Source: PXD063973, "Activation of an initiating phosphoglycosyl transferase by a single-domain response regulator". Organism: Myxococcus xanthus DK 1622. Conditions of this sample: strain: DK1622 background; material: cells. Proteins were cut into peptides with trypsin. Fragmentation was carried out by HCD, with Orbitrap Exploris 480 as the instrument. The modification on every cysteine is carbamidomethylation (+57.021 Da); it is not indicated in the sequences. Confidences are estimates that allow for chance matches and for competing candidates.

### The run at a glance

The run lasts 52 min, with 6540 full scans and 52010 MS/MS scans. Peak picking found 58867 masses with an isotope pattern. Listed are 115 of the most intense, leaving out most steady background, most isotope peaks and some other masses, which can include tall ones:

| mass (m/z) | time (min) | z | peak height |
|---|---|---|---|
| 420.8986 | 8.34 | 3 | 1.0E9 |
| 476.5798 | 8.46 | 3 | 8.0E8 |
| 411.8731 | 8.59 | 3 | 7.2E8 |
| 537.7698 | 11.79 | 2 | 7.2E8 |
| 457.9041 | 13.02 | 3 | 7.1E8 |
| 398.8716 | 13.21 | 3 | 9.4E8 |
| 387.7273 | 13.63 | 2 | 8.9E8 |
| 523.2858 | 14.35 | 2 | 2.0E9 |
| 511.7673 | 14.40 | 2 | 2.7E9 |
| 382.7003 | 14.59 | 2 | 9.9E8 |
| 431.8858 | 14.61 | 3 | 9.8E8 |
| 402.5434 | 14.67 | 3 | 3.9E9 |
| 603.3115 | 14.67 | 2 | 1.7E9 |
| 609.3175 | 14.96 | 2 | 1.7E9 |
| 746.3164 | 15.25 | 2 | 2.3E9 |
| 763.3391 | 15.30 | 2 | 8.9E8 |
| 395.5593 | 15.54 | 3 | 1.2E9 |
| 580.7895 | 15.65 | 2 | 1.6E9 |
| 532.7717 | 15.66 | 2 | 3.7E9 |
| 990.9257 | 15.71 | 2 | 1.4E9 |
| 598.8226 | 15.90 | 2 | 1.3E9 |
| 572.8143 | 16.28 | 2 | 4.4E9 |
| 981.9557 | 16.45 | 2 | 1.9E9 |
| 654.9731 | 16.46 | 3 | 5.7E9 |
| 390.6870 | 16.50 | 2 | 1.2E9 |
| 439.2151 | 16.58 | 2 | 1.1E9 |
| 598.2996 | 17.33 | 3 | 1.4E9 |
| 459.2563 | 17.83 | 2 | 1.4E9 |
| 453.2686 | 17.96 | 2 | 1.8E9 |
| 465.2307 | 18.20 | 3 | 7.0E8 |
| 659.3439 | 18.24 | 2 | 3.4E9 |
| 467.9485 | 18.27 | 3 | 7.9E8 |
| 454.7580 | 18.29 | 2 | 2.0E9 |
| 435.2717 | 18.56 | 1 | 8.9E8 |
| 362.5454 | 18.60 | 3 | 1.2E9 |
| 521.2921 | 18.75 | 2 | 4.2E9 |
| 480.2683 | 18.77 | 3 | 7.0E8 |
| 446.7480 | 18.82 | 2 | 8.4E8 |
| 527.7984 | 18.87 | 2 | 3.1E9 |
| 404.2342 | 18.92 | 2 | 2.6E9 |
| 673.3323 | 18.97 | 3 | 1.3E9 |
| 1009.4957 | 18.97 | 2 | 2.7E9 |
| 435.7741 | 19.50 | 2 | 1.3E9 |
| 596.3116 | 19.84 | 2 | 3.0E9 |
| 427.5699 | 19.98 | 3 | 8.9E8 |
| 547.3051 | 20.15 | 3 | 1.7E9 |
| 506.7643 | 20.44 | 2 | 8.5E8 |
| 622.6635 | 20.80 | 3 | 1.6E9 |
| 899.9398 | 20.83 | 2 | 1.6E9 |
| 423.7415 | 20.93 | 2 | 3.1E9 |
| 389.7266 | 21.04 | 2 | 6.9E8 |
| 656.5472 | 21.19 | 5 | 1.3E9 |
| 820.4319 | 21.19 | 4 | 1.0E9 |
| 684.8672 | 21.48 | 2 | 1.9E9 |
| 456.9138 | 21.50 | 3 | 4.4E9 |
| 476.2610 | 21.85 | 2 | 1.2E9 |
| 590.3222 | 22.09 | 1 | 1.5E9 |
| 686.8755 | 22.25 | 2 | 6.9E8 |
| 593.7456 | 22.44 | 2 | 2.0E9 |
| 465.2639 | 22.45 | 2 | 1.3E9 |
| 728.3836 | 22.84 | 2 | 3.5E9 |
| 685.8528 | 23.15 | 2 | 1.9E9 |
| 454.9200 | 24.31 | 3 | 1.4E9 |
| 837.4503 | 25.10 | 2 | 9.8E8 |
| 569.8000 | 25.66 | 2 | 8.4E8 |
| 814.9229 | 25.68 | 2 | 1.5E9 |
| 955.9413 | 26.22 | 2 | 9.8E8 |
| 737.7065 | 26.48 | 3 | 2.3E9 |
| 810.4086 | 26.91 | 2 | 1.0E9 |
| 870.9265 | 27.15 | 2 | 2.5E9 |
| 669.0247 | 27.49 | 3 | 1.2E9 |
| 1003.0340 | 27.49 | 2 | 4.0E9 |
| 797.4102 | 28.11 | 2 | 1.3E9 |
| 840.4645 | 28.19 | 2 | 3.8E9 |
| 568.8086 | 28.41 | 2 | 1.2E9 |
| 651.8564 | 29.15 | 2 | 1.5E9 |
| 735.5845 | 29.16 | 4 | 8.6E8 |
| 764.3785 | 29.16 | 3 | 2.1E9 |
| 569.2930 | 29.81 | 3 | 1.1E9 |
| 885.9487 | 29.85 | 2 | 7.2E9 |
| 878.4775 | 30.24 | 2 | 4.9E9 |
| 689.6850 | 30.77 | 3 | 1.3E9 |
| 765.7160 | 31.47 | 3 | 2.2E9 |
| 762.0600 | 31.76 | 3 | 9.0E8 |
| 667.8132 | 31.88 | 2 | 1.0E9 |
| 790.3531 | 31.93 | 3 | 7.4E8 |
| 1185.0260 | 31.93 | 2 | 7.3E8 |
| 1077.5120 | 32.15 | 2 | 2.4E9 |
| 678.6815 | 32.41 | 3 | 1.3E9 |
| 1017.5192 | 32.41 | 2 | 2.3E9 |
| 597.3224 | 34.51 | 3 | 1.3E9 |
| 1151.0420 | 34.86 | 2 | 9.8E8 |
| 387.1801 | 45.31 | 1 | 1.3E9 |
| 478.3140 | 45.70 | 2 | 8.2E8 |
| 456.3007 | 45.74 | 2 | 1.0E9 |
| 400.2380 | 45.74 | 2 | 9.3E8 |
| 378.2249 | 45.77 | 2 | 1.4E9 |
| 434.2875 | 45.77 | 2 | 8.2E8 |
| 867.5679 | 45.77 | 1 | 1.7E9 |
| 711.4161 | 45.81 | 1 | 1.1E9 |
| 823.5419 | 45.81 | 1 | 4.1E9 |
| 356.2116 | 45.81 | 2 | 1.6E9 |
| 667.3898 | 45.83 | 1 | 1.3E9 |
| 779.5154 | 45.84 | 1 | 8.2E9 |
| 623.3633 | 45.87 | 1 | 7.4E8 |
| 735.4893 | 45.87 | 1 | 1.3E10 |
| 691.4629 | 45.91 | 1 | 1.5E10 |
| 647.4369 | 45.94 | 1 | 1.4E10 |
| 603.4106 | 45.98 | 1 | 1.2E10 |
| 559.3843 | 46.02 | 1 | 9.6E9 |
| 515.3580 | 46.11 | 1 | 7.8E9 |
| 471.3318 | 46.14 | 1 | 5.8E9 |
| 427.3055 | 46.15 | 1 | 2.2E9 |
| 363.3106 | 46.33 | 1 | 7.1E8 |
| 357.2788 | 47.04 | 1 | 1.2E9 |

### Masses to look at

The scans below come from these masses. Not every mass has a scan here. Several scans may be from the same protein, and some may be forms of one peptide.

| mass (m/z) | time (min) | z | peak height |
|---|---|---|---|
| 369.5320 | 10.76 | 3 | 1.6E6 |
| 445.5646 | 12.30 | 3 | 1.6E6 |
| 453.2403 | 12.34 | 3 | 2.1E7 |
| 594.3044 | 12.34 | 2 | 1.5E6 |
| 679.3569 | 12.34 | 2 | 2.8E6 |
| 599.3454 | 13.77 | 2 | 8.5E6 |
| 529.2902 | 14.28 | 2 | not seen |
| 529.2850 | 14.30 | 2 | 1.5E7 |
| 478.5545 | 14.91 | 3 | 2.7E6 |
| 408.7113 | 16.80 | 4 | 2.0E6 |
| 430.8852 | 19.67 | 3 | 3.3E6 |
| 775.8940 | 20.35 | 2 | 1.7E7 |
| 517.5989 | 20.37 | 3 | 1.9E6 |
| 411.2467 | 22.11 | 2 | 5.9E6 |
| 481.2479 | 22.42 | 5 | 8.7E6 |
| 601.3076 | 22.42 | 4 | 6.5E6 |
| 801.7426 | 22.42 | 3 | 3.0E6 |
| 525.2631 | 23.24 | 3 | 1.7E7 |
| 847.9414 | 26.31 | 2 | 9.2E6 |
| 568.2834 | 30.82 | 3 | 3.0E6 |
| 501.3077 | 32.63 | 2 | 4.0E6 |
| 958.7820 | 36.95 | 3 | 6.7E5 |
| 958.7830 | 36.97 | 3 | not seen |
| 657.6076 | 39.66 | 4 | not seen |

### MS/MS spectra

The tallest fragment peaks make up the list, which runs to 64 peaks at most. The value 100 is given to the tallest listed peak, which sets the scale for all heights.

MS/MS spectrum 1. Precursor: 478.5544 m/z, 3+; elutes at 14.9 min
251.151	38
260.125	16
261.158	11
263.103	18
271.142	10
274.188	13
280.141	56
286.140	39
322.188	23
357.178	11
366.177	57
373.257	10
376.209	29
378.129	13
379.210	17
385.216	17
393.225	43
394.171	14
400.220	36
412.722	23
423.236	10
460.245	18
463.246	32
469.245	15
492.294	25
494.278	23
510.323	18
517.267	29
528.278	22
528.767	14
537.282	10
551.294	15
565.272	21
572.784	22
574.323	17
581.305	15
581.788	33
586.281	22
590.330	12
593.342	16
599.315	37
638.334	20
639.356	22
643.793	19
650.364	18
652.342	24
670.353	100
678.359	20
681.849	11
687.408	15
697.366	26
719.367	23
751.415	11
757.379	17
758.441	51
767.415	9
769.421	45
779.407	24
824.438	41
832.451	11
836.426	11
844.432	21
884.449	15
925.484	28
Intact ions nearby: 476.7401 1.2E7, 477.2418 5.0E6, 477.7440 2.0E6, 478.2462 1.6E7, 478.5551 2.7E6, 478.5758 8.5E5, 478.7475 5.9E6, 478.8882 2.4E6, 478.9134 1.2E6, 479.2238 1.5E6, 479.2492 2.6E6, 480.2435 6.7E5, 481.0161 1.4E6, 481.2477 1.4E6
Peptide: FDDMTGQEHVVR
Estimated probability: 99%
Matched peaks: b_2 263.103; y_2 274.188; y_3 373.257; b_3 378.129; y_7++ 412.722; y_8++ 463.246; y_9++ 528.767; y_10++ 586.281; y_5 639.356; y_11++ 643.793; y_6 767.415; y_7 824.438; y_8 925.484

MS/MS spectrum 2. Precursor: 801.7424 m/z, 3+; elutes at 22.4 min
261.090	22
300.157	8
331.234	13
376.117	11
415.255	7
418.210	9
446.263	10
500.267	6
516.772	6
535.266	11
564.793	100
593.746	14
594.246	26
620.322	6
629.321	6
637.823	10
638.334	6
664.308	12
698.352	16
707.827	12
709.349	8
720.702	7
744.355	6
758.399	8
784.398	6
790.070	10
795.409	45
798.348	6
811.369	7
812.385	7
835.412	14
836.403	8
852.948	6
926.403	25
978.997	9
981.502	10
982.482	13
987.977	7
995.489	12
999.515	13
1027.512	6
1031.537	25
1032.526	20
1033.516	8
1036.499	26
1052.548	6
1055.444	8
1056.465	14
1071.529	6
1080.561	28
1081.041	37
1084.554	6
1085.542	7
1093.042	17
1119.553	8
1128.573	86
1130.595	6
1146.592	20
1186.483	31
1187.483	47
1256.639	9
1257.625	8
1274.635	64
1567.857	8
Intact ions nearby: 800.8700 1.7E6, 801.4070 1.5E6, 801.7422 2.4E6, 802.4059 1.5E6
Peptide: ELGLSDRVEFQPPVHHDDLAK at M+1
Estimated probability: 99%
Matched peaks: b_3 300.157; y_3 331.234; y_7++ 418.210; y_4 446.263; b_5 500.267; y_10++ 564.793; b_11-NH3++ 629.321; b_11++ 637.823; y_6 698.352; y_19+++ 720.702; y_20+++ 758.399; b_14++ 784.398; precursor-H2O+++ 795.409; y_7 835.412; b_15++ 852.948; b_17++ 978.997; b_9-H2O 981.502; b_9-NH3 982.482; y_17++ 995.489; b_9 999.515; y_9 1031.537; b_18++ 1036.499; y_19-H2O++ 1071.529; y_19++ 1080.561; b_19++ 1093.042; b_20-H2O++ 1119.553; y_10 1128.573; b_10 1146.592; y_11 1256.639; b_11-NH3 1257.625; b_11 1274.635

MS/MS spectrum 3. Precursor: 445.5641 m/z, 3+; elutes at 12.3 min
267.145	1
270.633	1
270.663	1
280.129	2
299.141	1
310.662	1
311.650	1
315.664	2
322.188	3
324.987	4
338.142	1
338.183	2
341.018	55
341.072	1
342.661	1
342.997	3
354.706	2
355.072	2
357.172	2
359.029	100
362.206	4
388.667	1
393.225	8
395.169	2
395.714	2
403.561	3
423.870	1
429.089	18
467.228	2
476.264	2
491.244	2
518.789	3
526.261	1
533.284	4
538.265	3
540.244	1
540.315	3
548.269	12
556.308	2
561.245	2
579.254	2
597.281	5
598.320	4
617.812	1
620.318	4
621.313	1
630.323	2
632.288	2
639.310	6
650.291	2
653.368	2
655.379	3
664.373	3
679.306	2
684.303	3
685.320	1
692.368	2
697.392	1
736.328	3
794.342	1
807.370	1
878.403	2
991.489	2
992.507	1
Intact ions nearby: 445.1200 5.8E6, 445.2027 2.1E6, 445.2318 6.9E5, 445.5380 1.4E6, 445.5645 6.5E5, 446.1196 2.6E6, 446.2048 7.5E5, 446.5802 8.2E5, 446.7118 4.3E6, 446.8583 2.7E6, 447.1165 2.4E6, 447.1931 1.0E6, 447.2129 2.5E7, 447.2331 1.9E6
Peptide: VDKLAAGMGEGSAK at M+1
Estimated probability: 90%
Matched peaks: y_4 362.206; y_5 491.244; y_6 548.269; y_13++ 617.812; b_7 655.379; y_7 679.306; y_8 736.328; y_9 807.370; y_10 878.403; y_11 991.489

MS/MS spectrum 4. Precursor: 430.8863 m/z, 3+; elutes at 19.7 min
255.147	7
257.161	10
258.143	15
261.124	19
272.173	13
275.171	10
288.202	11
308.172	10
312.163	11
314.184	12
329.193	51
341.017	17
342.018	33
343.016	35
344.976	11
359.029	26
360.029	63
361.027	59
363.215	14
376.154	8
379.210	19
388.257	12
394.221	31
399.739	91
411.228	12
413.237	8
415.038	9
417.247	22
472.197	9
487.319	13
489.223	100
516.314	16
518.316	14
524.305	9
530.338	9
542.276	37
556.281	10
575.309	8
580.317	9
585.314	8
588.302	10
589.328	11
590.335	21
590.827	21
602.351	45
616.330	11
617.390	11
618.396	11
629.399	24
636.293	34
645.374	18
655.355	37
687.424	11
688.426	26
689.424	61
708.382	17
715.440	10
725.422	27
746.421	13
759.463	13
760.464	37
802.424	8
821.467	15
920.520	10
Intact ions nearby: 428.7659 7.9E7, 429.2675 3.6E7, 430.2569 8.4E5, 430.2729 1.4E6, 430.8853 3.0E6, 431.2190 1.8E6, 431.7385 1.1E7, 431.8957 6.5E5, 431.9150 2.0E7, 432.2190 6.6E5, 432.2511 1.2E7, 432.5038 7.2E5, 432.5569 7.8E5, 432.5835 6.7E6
Peptide: VAHAYLFCGPR
Estimated probability: 99%
Matched peaks: y_2-NH3 255.147; y_2 272.173; b_3 308.172; y_3-NH3 312.163; y_3 329.193; b_4 379.210; y_4-NH3 472.197; y_4 489.223; b_5 542.276; y_5 636.293; b_6 655.355; b_7 802.424
Probably co-isolated: M(+15.99)IDVLQK (2+, m/z 431.74): y_2 275.171; b_3 376.154; y_3 388.257; b_5 588.302; y_5 602.351; y_6 715.440

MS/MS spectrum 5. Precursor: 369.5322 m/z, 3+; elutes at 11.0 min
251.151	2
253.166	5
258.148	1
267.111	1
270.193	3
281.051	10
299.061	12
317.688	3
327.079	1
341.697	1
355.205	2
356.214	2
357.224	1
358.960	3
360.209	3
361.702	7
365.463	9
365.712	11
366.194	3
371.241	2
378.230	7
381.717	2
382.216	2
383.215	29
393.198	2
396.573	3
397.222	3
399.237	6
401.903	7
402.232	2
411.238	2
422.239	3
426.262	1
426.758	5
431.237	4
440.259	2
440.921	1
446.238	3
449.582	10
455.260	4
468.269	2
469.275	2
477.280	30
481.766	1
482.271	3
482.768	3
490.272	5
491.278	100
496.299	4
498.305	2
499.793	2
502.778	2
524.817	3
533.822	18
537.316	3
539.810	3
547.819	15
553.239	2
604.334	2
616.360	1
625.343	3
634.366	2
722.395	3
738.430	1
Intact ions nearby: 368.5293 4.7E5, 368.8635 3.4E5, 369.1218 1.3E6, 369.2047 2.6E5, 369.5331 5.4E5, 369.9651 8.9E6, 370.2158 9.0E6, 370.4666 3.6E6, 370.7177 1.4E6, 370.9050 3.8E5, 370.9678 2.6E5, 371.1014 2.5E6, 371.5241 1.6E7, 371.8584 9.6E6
Peptide: TLEEPPGHVK
Estimated probability: 90%
Matched peaks: y_6++ 317.688; y_7++ 382.216; y_4 440.259; y_5 537.316; y_6 634.366
Probably co-isolated: LREVTRPEIHAR (4+, m/z 369.96): b_2 270.193; y_3 383.215; b_3 399.237; y_4 496.299; b_4 498.305; y_5 625.343; y_6 722.395

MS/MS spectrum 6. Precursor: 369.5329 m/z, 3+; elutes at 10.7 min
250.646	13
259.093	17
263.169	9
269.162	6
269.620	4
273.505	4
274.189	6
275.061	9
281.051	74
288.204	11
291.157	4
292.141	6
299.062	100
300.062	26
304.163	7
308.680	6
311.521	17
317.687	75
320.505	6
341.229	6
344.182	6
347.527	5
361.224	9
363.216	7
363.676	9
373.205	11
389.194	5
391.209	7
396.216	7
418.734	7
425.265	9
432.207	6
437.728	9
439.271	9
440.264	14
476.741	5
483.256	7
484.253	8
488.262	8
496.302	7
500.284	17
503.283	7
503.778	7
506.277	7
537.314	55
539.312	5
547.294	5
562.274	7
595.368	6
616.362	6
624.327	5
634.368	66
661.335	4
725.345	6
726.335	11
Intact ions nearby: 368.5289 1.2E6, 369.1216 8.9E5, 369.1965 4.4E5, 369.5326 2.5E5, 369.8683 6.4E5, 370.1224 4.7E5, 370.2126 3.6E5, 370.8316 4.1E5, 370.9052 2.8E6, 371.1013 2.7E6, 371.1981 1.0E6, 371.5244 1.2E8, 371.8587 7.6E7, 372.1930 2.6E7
The same precursor as scan 5 and at about the same time. Recurring here: scan 5's y_4, y_5, y_6 and y_6++.
Peptide: TLEEPPGHVK
Estimated probability: 90%
Matched peaks: y_5++ 269.162; PGH internal 292.141; y_6++ 317.687; b_3 344.182; y_7-H2O++ 373.205; PPGH internal 389.194; PGHV internal 391.209; y_8-H2O++ 437.728; y_4 440.264; PPGHV internal 488.262; y_5 537.314; y_6 634.368

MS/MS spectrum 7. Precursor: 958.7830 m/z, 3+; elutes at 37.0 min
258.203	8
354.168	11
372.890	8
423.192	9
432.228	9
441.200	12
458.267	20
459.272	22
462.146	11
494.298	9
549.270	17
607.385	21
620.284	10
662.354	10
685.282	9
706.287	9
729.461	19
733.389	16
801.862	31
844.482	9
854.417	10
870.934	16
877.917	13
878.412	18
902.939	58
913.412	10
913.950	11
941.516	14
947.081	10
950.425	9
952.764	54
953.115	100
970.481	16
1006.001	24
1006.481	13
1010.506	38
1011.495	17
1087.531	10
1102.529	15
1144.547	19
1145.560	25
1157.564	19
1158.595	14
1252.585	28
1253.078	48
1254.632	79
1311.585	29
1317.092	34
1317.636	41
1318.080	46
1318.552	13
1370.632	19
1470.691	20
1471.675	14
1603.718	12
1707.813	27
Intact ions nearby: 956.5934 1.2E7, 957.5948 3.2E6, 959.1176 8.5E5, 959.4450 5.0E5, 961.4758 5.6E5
Peptide: QLESEDYALAHFTDPFGGYALCELK
Estimated probability: 90%
Matched peaks: b_3-NH3 354.168; b_4-NH3 441.200; y_4 549.270; b_11-H2O++ 620.284; y_5 662.354; y_6 733.389; b_14-H2O++ 801.862; y_15++ 877.917; y_15++ 13C 878.412; precursor-H2O+++ 952.764; precursor-NH3+++ 953.115; y_9 1010.506; y_20++ 1144.547; y_10 1157.564; y_22++ 1252.585; y_22++ 13C 1253.078; y_11 1254.632; y_23++ 1317.092; y_13 1470.691; b_14-NH3 1603.718

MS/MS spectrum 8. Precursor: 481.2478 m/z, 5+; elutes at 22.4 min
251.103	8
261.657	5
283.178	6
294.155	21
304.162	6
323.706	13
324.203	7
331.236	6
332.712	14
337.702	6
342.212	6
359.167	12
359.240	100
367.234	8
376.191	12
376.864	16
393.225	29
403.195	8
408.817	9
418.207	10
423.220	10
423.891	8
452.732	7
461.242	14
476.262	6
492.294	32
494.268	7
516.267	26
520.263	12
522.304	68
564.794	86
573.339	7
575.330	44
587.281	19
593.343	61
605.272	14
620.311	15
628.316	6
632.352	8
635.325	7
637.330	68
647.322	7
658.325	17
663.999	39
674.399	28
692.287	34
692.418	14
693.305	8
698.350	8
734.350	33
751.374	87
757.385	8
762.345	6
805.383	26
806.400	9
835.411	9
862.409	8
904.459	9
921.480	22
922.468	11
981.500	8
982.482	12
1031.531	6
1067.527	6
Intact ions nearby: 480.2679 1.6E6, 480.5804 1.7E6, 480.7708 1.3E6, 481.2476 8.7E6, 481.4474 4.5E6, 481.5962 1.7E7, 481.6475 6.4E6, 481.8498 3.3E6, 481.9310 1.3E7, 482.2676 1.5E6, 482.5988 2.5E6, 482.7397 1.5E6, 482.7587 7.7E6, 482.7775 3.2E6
Peptide: ELGLSDRVEFQPPVHHDDLAK
Estimated probability: 90%
Matched peaks: y_3 331.236; SDR internal 359.167; VEF internal 376.191; y_10+++ 376.864; y_7++ 418.207; y_9++ 516.267; y_10++ 564.794; y_11-NH3++ 620.311; y_17+++ 663.999; y_6 698.350; y_7 835.411; b_16++ 921.480; b_9-H2O 981.500; b_9-NH3 982.482; y_9 1031.531
Probably co-isolated: GVHVVTVNDYLAR (3+, m/z 481.60): b_3 294.155; y_3 359.240; b_4 393.225; b_5 492.294; y_4 522.304; b_6 593.343; y_5 637.330; y_6 751.374

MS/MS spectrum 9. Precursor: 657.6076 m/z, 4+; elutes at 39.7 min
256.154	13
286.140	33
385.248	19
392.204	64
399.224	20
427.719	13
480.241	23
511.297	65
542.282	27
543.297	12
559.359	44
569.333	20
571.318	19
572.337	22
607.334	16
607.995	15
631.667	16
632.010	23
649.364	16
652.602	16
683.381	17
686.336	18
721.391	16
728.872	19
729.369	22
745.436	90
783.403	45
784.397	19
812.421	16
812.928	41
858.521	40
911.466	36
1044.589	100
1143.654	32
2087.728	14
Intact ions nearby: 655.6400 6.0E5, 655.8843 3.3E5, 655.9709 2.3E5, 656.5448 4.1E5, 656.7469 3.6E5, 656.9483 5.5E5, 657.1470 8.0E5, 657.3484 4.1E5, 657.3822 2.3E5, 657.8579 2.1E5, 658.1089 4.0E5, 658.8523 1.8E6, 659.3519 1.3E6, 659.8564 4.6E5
Peptide: VLPAPVDLQPFTPEVLGAPDGEPLR
Estimated probability: 60%
Matched peaks: y_7++ 392.204; EVLG internal 399.224; y_8++ 427.719; b_6-H2O 559.359; y_5 571.318; y_6 686.336; y_7 783.403; y_9 911.466
Probably co-isolated: VAVGELWSLIAR (2+, m/z 657.38): b_6 569.333; y_6 745.436; y_7 858.521; y_9 1044.589; y_10 1143.654

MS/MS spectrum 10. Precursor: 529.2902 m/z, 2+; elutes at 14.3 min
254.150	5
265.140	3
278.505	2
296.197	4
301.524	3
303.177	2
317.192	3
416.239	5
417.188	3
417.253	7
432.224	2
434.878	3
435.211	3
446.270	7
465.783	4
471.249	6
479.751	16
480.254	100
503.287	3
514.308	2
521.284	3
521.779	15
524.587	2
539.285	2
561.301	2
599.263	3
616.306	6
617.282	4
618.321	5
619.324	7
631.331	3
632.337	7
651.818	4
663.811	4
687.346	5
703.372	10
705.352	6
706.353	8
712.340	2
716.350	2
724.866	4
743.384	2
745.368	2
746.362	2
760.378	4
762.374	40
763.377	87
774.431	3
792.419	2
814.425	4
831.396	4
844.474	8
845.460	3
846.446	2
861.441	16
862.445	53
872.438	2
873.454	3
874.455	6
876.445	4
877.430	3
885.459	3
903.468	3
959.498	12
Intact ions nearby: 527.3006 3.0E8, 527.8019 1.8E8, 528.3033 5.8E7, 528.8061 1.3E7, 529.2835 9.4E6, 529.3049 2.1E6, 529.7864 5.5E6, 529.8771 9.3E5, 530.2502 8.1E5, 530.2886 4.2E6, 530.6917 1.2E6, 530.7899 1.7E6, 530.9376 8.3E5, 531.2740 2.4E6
Peptide: VPVGSGDLASR
Estimated probability: 90%
Matched peaks: b_3 296.197; y_4 446.270; y_10++ 479.751; y_5 561.301; y_6 618.321; y_7-H2O 687.346; y_7 705.352; y_8 762.374; y_9 861.441

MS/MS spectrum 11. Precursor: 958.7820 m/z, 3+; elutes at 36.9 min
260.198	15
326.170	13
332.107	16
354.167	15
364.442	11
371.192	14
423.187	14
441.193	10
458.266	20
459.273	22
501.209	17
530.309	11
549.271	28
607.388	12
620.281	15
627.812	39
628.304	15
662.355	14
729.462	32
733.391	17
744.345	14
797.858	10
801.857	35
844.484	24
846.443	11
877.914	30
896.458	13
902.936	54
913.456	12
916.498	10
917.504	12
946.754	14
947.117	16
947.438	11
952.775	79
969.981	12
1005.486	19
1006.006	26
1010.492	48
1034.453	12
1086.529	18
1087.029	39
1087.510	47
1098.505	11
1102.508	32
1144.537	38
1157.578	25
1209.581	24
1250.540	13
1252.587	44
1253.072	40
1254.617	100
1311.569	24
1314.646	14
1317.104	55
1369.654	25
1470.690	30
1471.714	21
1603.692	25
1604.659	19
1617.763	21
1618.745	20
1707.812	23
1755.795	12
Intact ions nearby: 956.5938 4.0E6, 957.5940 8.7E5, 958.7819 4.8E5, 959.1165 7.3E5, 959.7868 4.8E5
The same precursor as scan 7 and at about the same time. The peaks in common include that scan's y_9, y_10, y_11, y_13, y_15++, y_20++, y_22++ and y_23++.
Peptide: QLESEDYALAHFTDPFGGYALCELK
Estimated probability: 99%
Matched peaks: y_2 260.198; SED internal 332.107; b_3-NH3 354.167; b_3 371.192; b_4-NH3 441.193; HFTD internal 501.209; y_4 549.271; b_11-H2O++ 620.281; y_11++ 627.812; y_5 662.355; y_6 733.391; b_13-H2O++ 744.345; b_14-H2O++ 801.857; y_15++ 877.914; y_7 896.458; precursor-H2O+++ 952.775; y_17++ 969.981; y_18++ 1005.486; y_9 1010.492; y_19++ 1087.029; b_10-H2O 1102.508; y_20++ 1144.537; y_10 1157.578; y_22++ 1252.587; y_11 1254.617; y_23++ 1317.104; y_12 1369.654; y_13 1470.690; b_14-NH3 1603.692; y_14 1617.763

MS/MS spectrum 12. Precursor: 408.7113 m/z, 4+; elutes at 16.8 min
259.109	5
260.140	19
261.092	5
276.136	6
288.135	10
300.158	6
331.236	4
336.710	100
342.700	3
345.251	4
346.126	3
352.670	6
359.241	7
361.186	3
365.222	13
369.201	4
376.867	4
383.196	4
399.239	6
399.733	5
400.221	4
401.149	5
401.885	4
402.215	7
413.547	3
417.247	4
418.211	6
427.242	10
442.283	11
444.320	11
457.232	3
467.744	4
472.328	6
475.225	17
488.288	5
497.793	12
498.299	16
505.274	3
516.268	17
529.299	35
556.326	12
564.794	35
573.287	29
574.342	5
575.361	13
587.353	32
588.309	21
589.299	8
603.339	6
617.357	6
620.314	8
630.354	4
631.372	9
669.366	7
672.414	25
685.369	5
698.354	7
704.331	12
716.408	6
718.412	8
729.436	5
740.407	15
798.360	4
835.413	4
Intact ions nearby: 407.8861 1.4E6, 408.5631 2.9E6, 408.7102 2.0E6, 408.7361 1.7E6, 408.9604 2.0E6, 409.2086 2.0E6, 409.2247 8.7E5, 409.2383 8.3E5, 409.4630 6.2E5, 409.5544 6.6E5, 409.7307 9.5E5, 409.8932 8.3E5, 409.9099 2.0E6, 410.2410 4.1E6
Against scan 8, this peptide measures about 770.39 Da lighter. Recurring here: scan 8's y_3, y_7, y_7++, y_9++, y_10++ and y_10+++.
Peptide: VEFQPPVHHDDLAK
Estimated probability: 90%
Matched peaks: y_3 331.236; y_10+++ 376.867; y_7++ 418.211; b_8++ 467.744; y_9++ 516.268; y_10++ 564.794; y_11-NH3++ 620.314; b_6 698.354; y_7 835.413

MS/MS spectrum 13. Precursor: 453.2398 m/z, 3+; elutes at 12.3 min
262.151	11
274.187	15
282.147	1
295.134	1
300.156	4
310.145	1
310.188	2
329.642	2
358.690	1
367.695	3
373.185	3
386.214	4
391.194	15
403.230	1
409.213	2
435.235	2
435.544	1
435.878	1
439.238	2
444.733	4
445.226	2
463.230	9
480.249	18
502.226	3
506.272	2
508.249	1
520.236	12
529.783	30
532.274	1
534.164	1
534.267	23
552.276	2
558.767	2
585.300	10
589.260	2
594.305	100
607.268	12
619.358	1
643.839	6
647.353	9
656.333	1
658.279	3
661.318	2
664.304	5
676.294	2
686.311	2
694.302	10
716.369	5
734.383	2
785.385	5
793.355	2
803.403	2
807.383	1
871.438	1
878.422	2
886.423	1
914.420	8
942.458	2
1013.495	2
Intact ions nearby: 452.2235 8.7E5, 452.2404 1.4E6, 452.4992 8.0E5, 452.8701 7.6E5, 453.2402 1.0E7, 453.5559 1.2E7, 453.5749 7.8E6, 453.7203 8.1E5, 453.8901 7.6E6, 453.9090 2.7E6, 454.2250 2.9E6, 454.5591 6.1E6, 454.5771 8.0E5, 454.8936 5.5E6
Peptide: AVEVAAREEEVR
Estimated probability: 99%
Matched peaks: y_2 274.187; b_3-H2O 282.147; b_3 300.156; y_3 403.230; y_6++ 409.213; y_7++ 444.733; y_8++ 480.249; y_9++ 529.783; y_4 532.274; y_10-H2O++ 585.300; y_10++ 594.305; y_11++ 643.839; y_5 661.318; y_8-NH3 942.458
Probably co-isolated: ELTHALSSEESR (3+, m/z 453.56): y_2 262.151; y_3 391.194; y_4 520.236; b_5 552.276; y_5 607.268; y_6 694.302; y_7 807.383; y_8 878.422

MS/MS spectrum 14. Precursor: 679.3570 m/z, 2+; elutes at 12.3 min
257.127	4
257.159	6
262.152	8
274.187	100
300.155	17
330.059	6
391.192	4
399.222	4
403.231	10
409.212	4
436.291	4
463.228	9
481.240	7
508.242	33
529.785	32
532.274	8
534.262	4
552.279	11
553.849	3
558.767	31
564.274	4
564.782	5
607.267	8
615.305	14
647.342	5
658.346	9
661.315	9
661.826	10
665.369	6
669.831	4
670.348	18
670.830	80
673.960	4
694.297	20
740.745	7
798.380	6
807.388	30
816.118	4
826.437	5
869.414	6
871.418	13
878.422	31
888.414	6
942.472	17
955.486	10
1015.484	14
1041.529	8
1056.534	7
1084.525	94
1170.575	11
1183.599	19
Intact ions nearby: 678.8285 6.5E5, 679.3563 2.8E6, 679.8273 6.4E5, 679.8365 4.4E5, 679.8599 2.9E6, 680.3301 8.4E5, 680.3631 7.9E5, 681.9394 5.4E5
Same neutral mass as scan 13, at another charge and at about the same time. The peaks in common include that scan's b_3, y_2, y_3, y_4, y_5, y_6++ and y_9++.
Peptide: AVEVAAREEEVR
Estimated probability: 99%
Matched peaks: y_2-NH3 257.159; y_2 274.187; b_3 300.155; b_4 399.222; y_3 403.231; y_6++ 409.212; y_9++ 529.785; y_4 532.274; b_10-NH3++ 534.262; y_5 661.315; precursor-H2O++ 670.348; b_8 826.437; y_7-NH3 871.418; y_8-NH3 942.472; b_9 955.486; y_9-NH3 1041.529; a_10 1056.534; b_10 1084.525; y_10-NH3 1170.575; b_11 1183.599
Probably co-isolated: ELTHALSSEESR (2+, m/z 679.83): y_2 262.152; y_3 391.192; b_4 481.240; b_5 552.279; y_5 607.267; y_6 694.297; y_7 807.388; y_8 878.422; y_9 1015.484

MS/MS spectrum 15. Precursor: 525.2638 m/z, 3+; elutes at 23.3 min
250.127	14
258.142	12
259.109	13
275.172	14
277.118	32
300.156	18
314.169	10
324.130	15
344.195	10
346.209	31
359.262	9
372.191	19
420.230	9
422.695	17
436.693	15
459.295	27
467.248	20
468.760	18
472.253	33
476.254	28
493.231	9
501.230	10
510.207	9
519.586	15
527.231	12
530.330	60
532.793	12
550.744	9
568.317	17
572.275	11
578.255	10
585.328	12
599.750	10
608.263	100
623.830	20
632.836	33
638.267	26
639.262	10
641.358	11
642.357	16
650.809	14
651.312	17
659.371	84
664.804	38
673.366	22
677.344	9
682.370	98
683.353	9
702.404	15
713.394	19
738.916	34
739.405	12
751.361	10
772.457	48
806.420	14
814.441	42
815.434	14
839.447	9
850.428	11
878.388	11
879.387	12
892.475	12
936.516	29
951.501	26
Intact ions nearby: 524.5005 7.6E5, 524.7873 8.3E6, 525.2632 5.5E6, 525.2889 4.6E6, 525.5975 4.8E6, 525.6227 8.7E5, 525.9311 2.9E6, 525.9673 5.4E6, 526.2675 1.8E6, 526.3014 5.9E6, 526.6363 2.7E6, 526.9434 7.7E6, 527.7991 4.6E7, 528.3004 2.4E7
Peptide: HADWQPHLDDLVK
Estimated probability: 99%
Matched peaks: b_3 324.130; y_3 359.262; y_7++ 420.230; b_7++ 436.693; y_8++ 468.760; b_8++ 493.231; b_4 510.207; precursor-NH3+++ 519.586; y_9++ 532.793; b_9++ 550.744; PHLDD internal 578.255; b_10-NH3++ 599.750; b_10++ 608.263; b_5 638.267; b_11++ 664.804; y_11++ 683.353; y_6 702.404; y_7 839.447; y_8 936.516
Probably co-isolated: EFIEALAQK (2+, m/z 524.79): y_2 275.172; b_2 277.118; y_3 346.209; y_4 459.295; y_5 530.330; y_6 659.371; y_7 772.457

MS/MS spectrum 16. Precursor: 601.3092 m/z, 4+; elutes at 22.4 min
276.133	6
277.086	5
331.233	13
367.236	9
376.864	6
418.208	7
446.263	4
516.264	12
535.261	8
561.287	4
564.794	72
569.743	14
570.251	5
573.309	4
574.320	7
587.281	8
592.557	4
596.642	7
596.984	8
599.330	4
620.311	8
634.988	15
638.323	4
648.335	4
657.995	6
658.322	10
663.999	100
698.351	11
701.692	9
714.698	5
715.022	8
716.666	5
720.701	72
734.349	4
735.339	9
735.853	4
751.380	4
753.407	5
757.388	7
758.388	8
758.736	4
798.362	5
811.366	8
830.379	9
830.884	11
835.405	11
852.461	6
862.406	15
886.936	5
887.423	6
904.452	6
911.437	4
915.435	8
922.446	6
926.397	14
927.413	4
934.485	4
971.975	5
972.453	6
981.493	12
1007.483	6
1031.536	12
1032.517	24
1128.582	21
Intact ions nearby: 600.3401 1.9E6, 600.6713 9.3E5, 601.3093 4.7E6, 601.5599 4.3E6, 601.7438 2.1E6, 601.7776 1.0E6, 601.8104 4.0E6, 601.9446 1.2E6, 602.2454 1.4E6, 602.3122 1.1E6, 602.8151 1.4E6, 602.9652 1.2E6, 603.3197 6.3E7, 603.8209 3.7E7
Same neutral mass as scan 8, in a different charge state and at about the same time. The peaks in common include that scan's y_6, y_7, y_7++, y_9, y_9++, y_10++, y_10+++ and y_17+++.
Peptide: ELGLSDRVEFQPPVHHDDLAK
Estimated probability: 99%
Matched peaks: FQ internal 276.133; y_3 331.233; y_10+++ 376.864; y_7++ 418.208; y_4 446.263; y_9++ 516.264; y_5 561.287; y_10++ 564.794; y_15+++ 596.642; y_11-NH3++ 620.311; y_16+++ 634.988; y_17+++ 663.999; y_6 698.351; y_18+++ 701.692; y_19+++ 720.701; y_20+++ 758.388; y_7 835.405; b_8-H2O 852.461; y_8 934.485; b_9-H2O 981.493; y_9 1031.536; y_10 1128.582

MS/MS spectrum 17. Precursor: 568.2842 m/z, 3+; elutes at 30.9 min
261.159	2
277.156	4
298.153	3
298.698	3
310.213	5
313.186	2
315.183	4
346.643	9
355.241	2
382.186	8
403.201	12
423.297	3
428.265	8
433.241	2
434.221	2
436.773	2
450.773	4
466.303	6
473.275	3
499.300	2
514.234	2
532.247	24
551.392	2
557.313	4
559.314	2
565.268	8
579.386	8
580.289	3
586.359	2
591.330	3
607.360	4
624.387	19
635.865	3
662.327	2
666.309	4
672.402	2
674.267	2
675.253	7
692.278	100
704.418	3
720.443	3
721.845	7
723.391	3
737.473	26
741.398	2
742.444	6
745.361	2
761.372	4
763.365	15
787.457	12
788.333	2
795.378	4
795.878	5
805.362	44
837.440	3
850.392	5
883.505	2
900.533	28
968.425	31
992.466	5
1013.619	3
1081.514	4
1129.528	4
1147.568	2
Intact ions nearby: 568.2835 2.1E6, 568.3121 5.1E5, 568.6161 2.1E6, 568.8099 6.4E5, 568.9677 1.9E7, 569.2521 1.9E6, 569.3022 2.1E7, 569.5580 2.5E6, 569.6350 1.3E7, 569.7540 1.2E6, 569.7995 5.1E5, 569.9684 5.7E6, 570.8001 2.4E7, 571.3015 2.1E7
Peptide: LFDVVHGCIWDVSR
Estimated probability: 90%
Matched peaks: b_2 261.159; y_9++ 565.268; y_5 662.327; y_12++ 721.845; y_13++ 795.378; y_13++ 13C 795.878; y_8 992.466; y_9 1129.528
Probably co-isolated: WKLPVIYICENNR (3+, m/z 568.97): b_2 315.183; b_3 428.265; y_4 532.247; b_5 624.387; y_5 692.278; b_6 737.473; y_6 805.362; b_7 900.533; y_7 968.425; b_8 1013.619; y_8 1081.514

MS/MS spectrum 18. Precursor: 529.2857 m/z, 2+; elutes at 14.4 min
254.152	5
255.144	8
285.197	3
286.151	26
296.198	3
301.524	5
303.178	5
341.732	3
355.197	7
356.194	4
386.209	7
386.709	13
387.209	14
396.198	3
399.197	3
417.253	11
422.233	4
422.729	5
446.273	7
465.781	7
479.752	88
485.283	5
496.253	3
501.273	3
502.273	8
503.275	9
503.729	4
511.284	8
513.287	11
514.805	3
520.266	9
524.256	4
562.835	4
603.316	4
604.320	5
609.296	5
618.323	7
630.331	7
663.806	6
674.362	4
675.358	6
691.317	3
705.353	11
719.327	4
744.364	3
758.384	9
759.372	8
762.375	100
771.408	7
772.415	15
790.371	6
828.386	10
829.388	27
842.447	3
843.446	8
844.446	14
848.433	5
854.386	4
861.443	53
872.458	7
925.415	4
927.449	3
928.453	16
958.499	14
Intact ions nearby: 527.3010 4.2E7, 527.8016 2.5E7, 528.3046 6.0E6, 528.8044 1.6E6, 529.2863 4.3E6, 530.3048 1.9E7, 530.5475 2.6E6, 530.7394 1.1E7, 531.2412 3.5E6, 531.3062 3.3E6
The same precursor as scan 10 and at about the same time. Shared peaks include scan 10's b_3, y_4, y_6, y_7, y_8, y_9 and y_10++.
Peptide: VPVGSGDLASR
Estimated probability: 99%
Matched peaks: PVG internal 254.152; b_3 296.198; y_4 446.273; y_10++ 479.752; y_6 618.323; y_7 705.353; y_8-H2O 744.364; y_8 762.375; y_9 861.443; y_10 958.499

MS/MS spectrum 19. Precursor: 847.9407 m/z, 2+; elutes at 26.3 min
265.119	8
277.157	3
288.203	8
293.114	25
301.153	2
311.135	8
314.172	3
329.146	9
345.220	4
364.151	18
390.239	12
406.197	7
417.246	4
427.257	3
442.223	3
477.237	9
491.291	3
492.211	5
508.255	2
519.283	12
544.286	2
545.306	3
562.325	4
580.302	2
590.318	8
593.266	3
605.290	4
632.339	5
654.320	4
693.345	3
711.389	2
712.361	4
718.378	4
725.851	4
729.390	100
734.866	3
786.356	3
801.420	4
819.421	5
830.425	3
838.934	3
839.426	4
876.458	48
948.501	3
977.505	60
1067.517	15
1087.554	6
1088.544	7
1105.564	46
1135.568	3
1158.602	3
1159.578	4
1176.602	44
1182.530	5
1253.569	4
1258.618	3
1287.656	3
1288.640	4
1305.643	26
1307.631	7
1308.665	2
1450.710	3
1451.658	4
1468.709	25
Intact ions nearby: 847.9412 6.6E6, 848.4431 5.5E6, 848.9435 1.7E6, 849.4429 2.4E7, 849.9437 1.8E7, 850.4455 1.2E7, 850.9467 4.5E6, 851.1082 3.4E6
Peptide: LIYEAQTFPSQELR
Estimated probability: 99%
Matched peaks: YE-CO internal 265.119; IY internal 277.157; y_2 288.203; YE internal 293.114; AQT internal 301.153; EAQ-H2O internal 311.135; EAQ internal 329.146; YEA internal 364.151; b_3 390.239; IYE internal 406.197; y_3 417.246; IYEA internal 477.237; YEAQ internal 492.211; b_4 519.283; y_9-H2O++ 544.286; y_4 545.306; a_5 562.325; b_5 590.318; y_5 632.339; y_6-NH3 712.361; b_6 718.378; y_12-H2O++ 725.851; y_6 729.390; b_7-H2O 801.420; b_7 819.421; precursor-H2O++ 838.934; precursor-NH3++ 839.426; y_7 876.458; y_8 977.505; y_9-H2O 1087.554; y_9-NH3 1088.544; y_9 1105.564; y_10-NH3 1159.578; y_10 1176.602; y_11 1305.643; y_12 1468.709

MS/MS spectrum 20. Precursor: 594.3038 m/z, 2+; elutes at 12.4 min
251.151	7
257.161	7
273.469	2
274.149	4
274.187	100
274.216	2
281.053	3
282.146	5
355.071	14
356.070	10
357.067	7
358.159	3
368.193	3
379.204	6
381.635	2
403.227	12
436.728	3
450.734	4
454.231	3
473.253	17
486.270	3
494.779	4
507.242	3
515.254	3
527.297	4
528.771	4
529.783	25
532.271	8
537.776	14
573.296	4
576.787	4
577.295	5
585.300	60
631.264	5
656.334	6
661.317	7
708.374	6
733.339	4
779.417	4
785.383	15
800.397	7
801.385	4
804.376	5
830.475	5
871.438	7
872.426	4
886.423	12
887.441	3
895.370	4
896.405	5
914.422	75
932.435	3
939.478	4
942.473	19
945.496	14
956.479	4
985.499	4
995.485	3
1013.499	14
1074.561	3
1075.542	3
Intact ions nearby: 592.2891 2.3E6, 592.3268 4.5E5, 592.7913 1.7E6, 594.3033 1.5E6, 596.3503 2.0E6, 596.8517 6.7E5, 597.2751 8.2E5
Compared with scan 13, the neutral mass is about 170.10 Da lighter. The two peak together, so the shorter may have broken off the longer in the ion source. The peaks in common include scan 13's y_2, y_3, y_4, y_5 and y_9++.
Peptide: EVAAREEEVR
Estimated probability: 99%
Matched peaks: y_2-NH3 257.161; y_2 274.187; b_3-H2O 282.146; EEV internal 358.159; y_3 403.227; b_9++ 507.242; y_4-NH3 515.254; b_5 527.297; y_9++ 529.783; y_4 532.271; precursor-H2O++ 585.300; b_6 656.334; y_5 661.317; b_7 785.383; y_6-NH3 800.397; y_7-NH3 871.438; a_8 886.423; b_8-H2O 896.405; b_8 914.422; y_8-NH3 942.473; a_9 985.499; b_9-H2O 995.485; b_9 1013.499

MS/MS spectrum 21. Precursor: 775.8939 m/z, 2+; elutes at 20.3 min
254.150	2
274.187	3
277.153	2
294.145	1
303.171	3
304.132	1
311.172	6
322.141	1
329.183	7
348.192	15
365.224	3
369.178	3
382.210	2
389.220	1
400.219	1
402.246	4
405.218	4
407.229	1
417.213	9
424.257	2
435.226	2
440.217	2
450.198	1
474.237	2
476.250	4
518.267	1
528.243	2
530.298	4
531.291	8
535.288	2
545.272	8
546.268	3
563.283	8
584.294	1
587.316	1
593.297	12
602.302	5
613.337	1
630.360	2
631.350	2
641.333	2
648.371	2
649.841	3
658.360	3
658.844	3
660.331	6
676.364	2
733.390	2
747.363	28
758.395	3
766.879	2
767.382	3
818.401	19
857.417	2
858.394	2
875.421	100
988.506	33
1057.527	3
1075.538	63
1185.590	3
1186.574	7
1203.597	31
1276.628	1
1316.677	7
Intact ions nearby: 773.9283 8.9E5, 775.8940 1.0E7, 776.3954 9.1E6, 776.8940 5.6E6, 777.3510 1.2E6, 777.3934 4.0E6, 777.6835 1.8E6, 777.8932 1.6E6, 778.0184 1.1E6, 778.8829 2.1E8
Peptide: AYIQSLGASEEQVR
Estimated probability: 99%
Matched peaks: y_2 274.187; YI internal 277.153; IQS-H2O internal 311.172; IQS internal 329.183; b_3 348.192; y_3 402.246; b_4 476.250; y_4 531.291; a_5 535.288; b_5-H2O 545.272; b_5 563.283; y_11-H2O++ 593.297; y_11++ 602.302; a_6 648.371; y_12-H2O++ 649.841; b_6-H2O 658.360; y_12++ 658.844; y_5 660.331; b_6 676.364; b_7 733.390; y_6 747.363; precursor-NH3++ 767.382; y_7 818.401; y_8-H2O 857.417; y_8-NH3 858.394; y_8 875.421; y_9 988.506; y_10-H2O 1057.527; y_10 1075.538; y_11-H2O 1185.590; y_11-NH3 1186.574; y_11 1203.597; y_12 1316.677

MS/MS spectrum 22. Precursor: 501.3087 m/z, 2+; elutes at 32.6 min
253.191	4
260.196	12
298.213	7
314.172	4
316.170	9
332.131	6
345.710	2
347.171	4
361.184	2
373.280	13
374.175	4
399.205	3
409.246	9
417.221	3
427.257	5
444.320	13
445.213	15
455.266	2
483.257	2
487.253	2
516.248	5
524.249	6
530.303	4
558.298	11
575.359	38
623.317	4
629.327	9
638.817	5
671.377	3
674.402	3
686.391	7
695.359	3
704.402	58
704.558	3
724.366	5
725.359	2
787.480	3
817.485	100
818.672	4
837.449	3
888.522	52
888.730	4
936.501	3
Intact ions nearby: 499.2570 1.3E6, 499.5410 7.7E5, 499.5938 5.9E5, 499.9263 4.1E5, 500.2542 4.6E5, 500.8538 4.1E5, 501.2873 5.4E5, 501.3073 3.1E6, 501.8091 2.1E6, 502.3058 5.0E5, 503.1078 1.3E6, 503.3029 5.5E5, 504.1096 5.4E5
Peptide: LALEMALLK
Estimated probability: 99%
Matched peaks: y_2 260.196; b_3 298.213; ALE internal 314.172; MAL internal 316.170; y_3 373.280; LEM internal 374.175; y_7++ 409.246; b_4 427.257; y_4 444.320; ALEM internal 445.213; a_5 530.303; b_5 558.298; y_5 575.359; b_6 629.327; y_6-H2O 686.391; y_6 704.402; y_7 817.485; y_8 888.522

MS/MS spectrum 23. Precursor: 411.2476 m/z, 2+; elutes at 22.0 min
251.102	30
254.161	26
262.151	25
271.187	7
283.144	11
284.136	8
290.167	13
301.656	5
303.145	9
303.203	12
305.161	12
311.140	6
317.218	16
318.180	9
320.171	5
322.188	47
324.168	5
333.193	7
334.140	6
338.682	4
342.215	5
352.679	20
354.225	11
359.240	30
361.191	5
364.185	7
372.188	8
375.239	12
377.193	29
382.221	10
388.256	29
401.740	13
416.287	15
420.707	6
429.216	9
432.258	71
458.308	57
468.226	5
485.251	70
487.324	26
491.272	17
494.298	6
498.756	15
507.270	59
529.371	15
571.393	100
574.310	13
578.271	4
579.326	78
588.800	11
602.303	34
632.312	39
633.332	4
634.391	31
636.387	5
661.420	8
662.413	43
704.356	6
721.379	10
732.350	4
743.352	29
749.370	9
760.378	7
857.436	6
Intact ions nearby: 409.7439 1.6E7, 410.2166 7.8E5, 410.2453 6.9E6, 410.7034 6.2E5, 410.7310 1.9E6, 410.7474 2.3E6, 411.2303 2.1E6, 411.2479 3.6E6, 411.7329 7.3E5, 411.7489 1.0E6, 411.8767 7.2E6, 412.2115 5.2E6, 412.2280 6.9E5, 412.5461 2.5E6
Peptide: SYLVLAR
Estimated probability: 75%
Matched peaks: b_2 251.102; y_3-NH3 342.215; y_3 359.240; b_3 364.185; y_4 458.308; y_5 571.393
Probably co-isolated: GYRPQFYFR (3+, m/z 411.88): y_2 322.188; b_3 377.193; y_3 485.251; b_5 602.303; b_6 749.370; y_5 760.378; y_6 857.436

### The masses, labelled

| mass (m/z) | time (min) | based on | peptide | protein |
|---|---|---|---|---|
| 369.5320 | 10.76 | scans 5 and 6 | TLEEPPGHVK | dnaX |
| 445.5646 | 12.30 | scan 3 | VDKLAAGMGEGSAK at M+1 | dnaX |
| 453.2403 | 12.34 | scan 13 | AVEVAAREEEVR | Glycosyl transferase, group 1 (Q1D822) |
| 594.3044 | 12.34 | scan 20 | EVAAREEEVR | Glycosyl transferase, group 1 (Q1D822) |
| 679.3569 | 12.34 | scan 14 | AVEVAAREEEVR | Glycosyl transferase, group 1 (Q1D822) |
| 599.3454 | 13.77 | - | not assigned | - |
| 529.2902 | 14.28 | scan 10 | VPVGSGDLASR | Glycosyl transferase, group 1 (Q1D822) |
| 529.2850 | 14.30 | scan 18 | VPVGSGDLASR | Glycosyl transferase, group 1 (Q1D822) |
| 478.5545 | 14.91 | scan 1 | FDDMTGQEHVVR | dnaX |
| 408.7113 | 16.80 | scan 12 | VEFQPPVHHDDLAK | Glycosyl transferase, group 1 (Q1D822) |
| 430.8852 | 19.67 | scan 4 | VAHAYLFCGPR | dnaX |
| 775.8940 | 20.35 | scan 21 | AYIQSLGASEEQVR | Glycosyl transferase, group 1 (Q1D822) |
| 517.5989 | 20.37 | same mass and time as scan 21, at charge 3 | AYIQSLGASEEQVR | Glycosyl transferase, group 1 (Q1D822) |
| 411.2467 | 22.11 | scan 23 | SYLVLAR (uncertain) | dnaX, if the peptide is right |
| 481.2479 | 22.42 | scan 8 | ELGLSDRVEFQPPVHHDDLAK | Glycosyl transferase, group 1 (Q1D822) |
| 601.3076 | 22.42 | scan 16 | ELGLSDRVEFQPPVHHDDLAK | Glycosyl transferase, group 1 (Q1D822) |
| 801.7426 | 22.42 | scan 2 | ELGLSDRVEFQPPVHHDDLAK at M+1 | Glycosyl transferase, group 1 (Q1D822) |
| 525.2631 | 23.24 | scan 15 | HADWQPHLDDLVK | Glycosyl transferase, group 1 (Q1D822) |
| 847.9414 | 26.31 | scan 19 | LIYEAQTFPSQELR | Glycosyl transferase, group 1 (Q1D822) |
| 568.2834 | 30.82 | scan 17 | LFDVVHGCIWDVSR | dnaX |
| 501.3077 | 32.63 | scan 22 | LALEMALLK | dnaX |
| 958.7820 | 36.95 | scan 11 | QLESEDYALAHFTDPFGGYALCELK | Glycosyl transferase, group 1 (Q1D822) |
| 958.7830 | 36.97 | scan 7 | QLESEDYALAHFTDPFGGYALCELK | Glycosyl transferase, group 1 (Q1D822) |
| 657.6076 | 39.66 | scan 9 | VLPAPVDLQPFTPEVLGAPDGEPLR (uncertain) | Glycosyl transferase, group 1 (Q1D822), if the peptide is right |

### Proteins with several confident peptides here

- Scans 1, 3, 4, 5, 6, 17 and 22: 6 peptides of DNA polymerase III subunit gamma/tau (dnaX, Q1DAZ7). These scans cover residues 15-26, 37-47, 142-151, 328-341, 347-355 and 372-385 of its 402 residues. Scan 23 may belong here too.
- Scans 2, 7, 8, 10, 11, 12, 13, 14, 15, 16, 18, 19, 20 and 21: 9 peptides of Glycosyl transferase, group 1 (MXAN_2992, Q1D822). These scans cover residues 23-33, 44-68, 75-88, 127-140, 184-195 and 203-236 of its 1030 residues. Scan 9 may belong here too.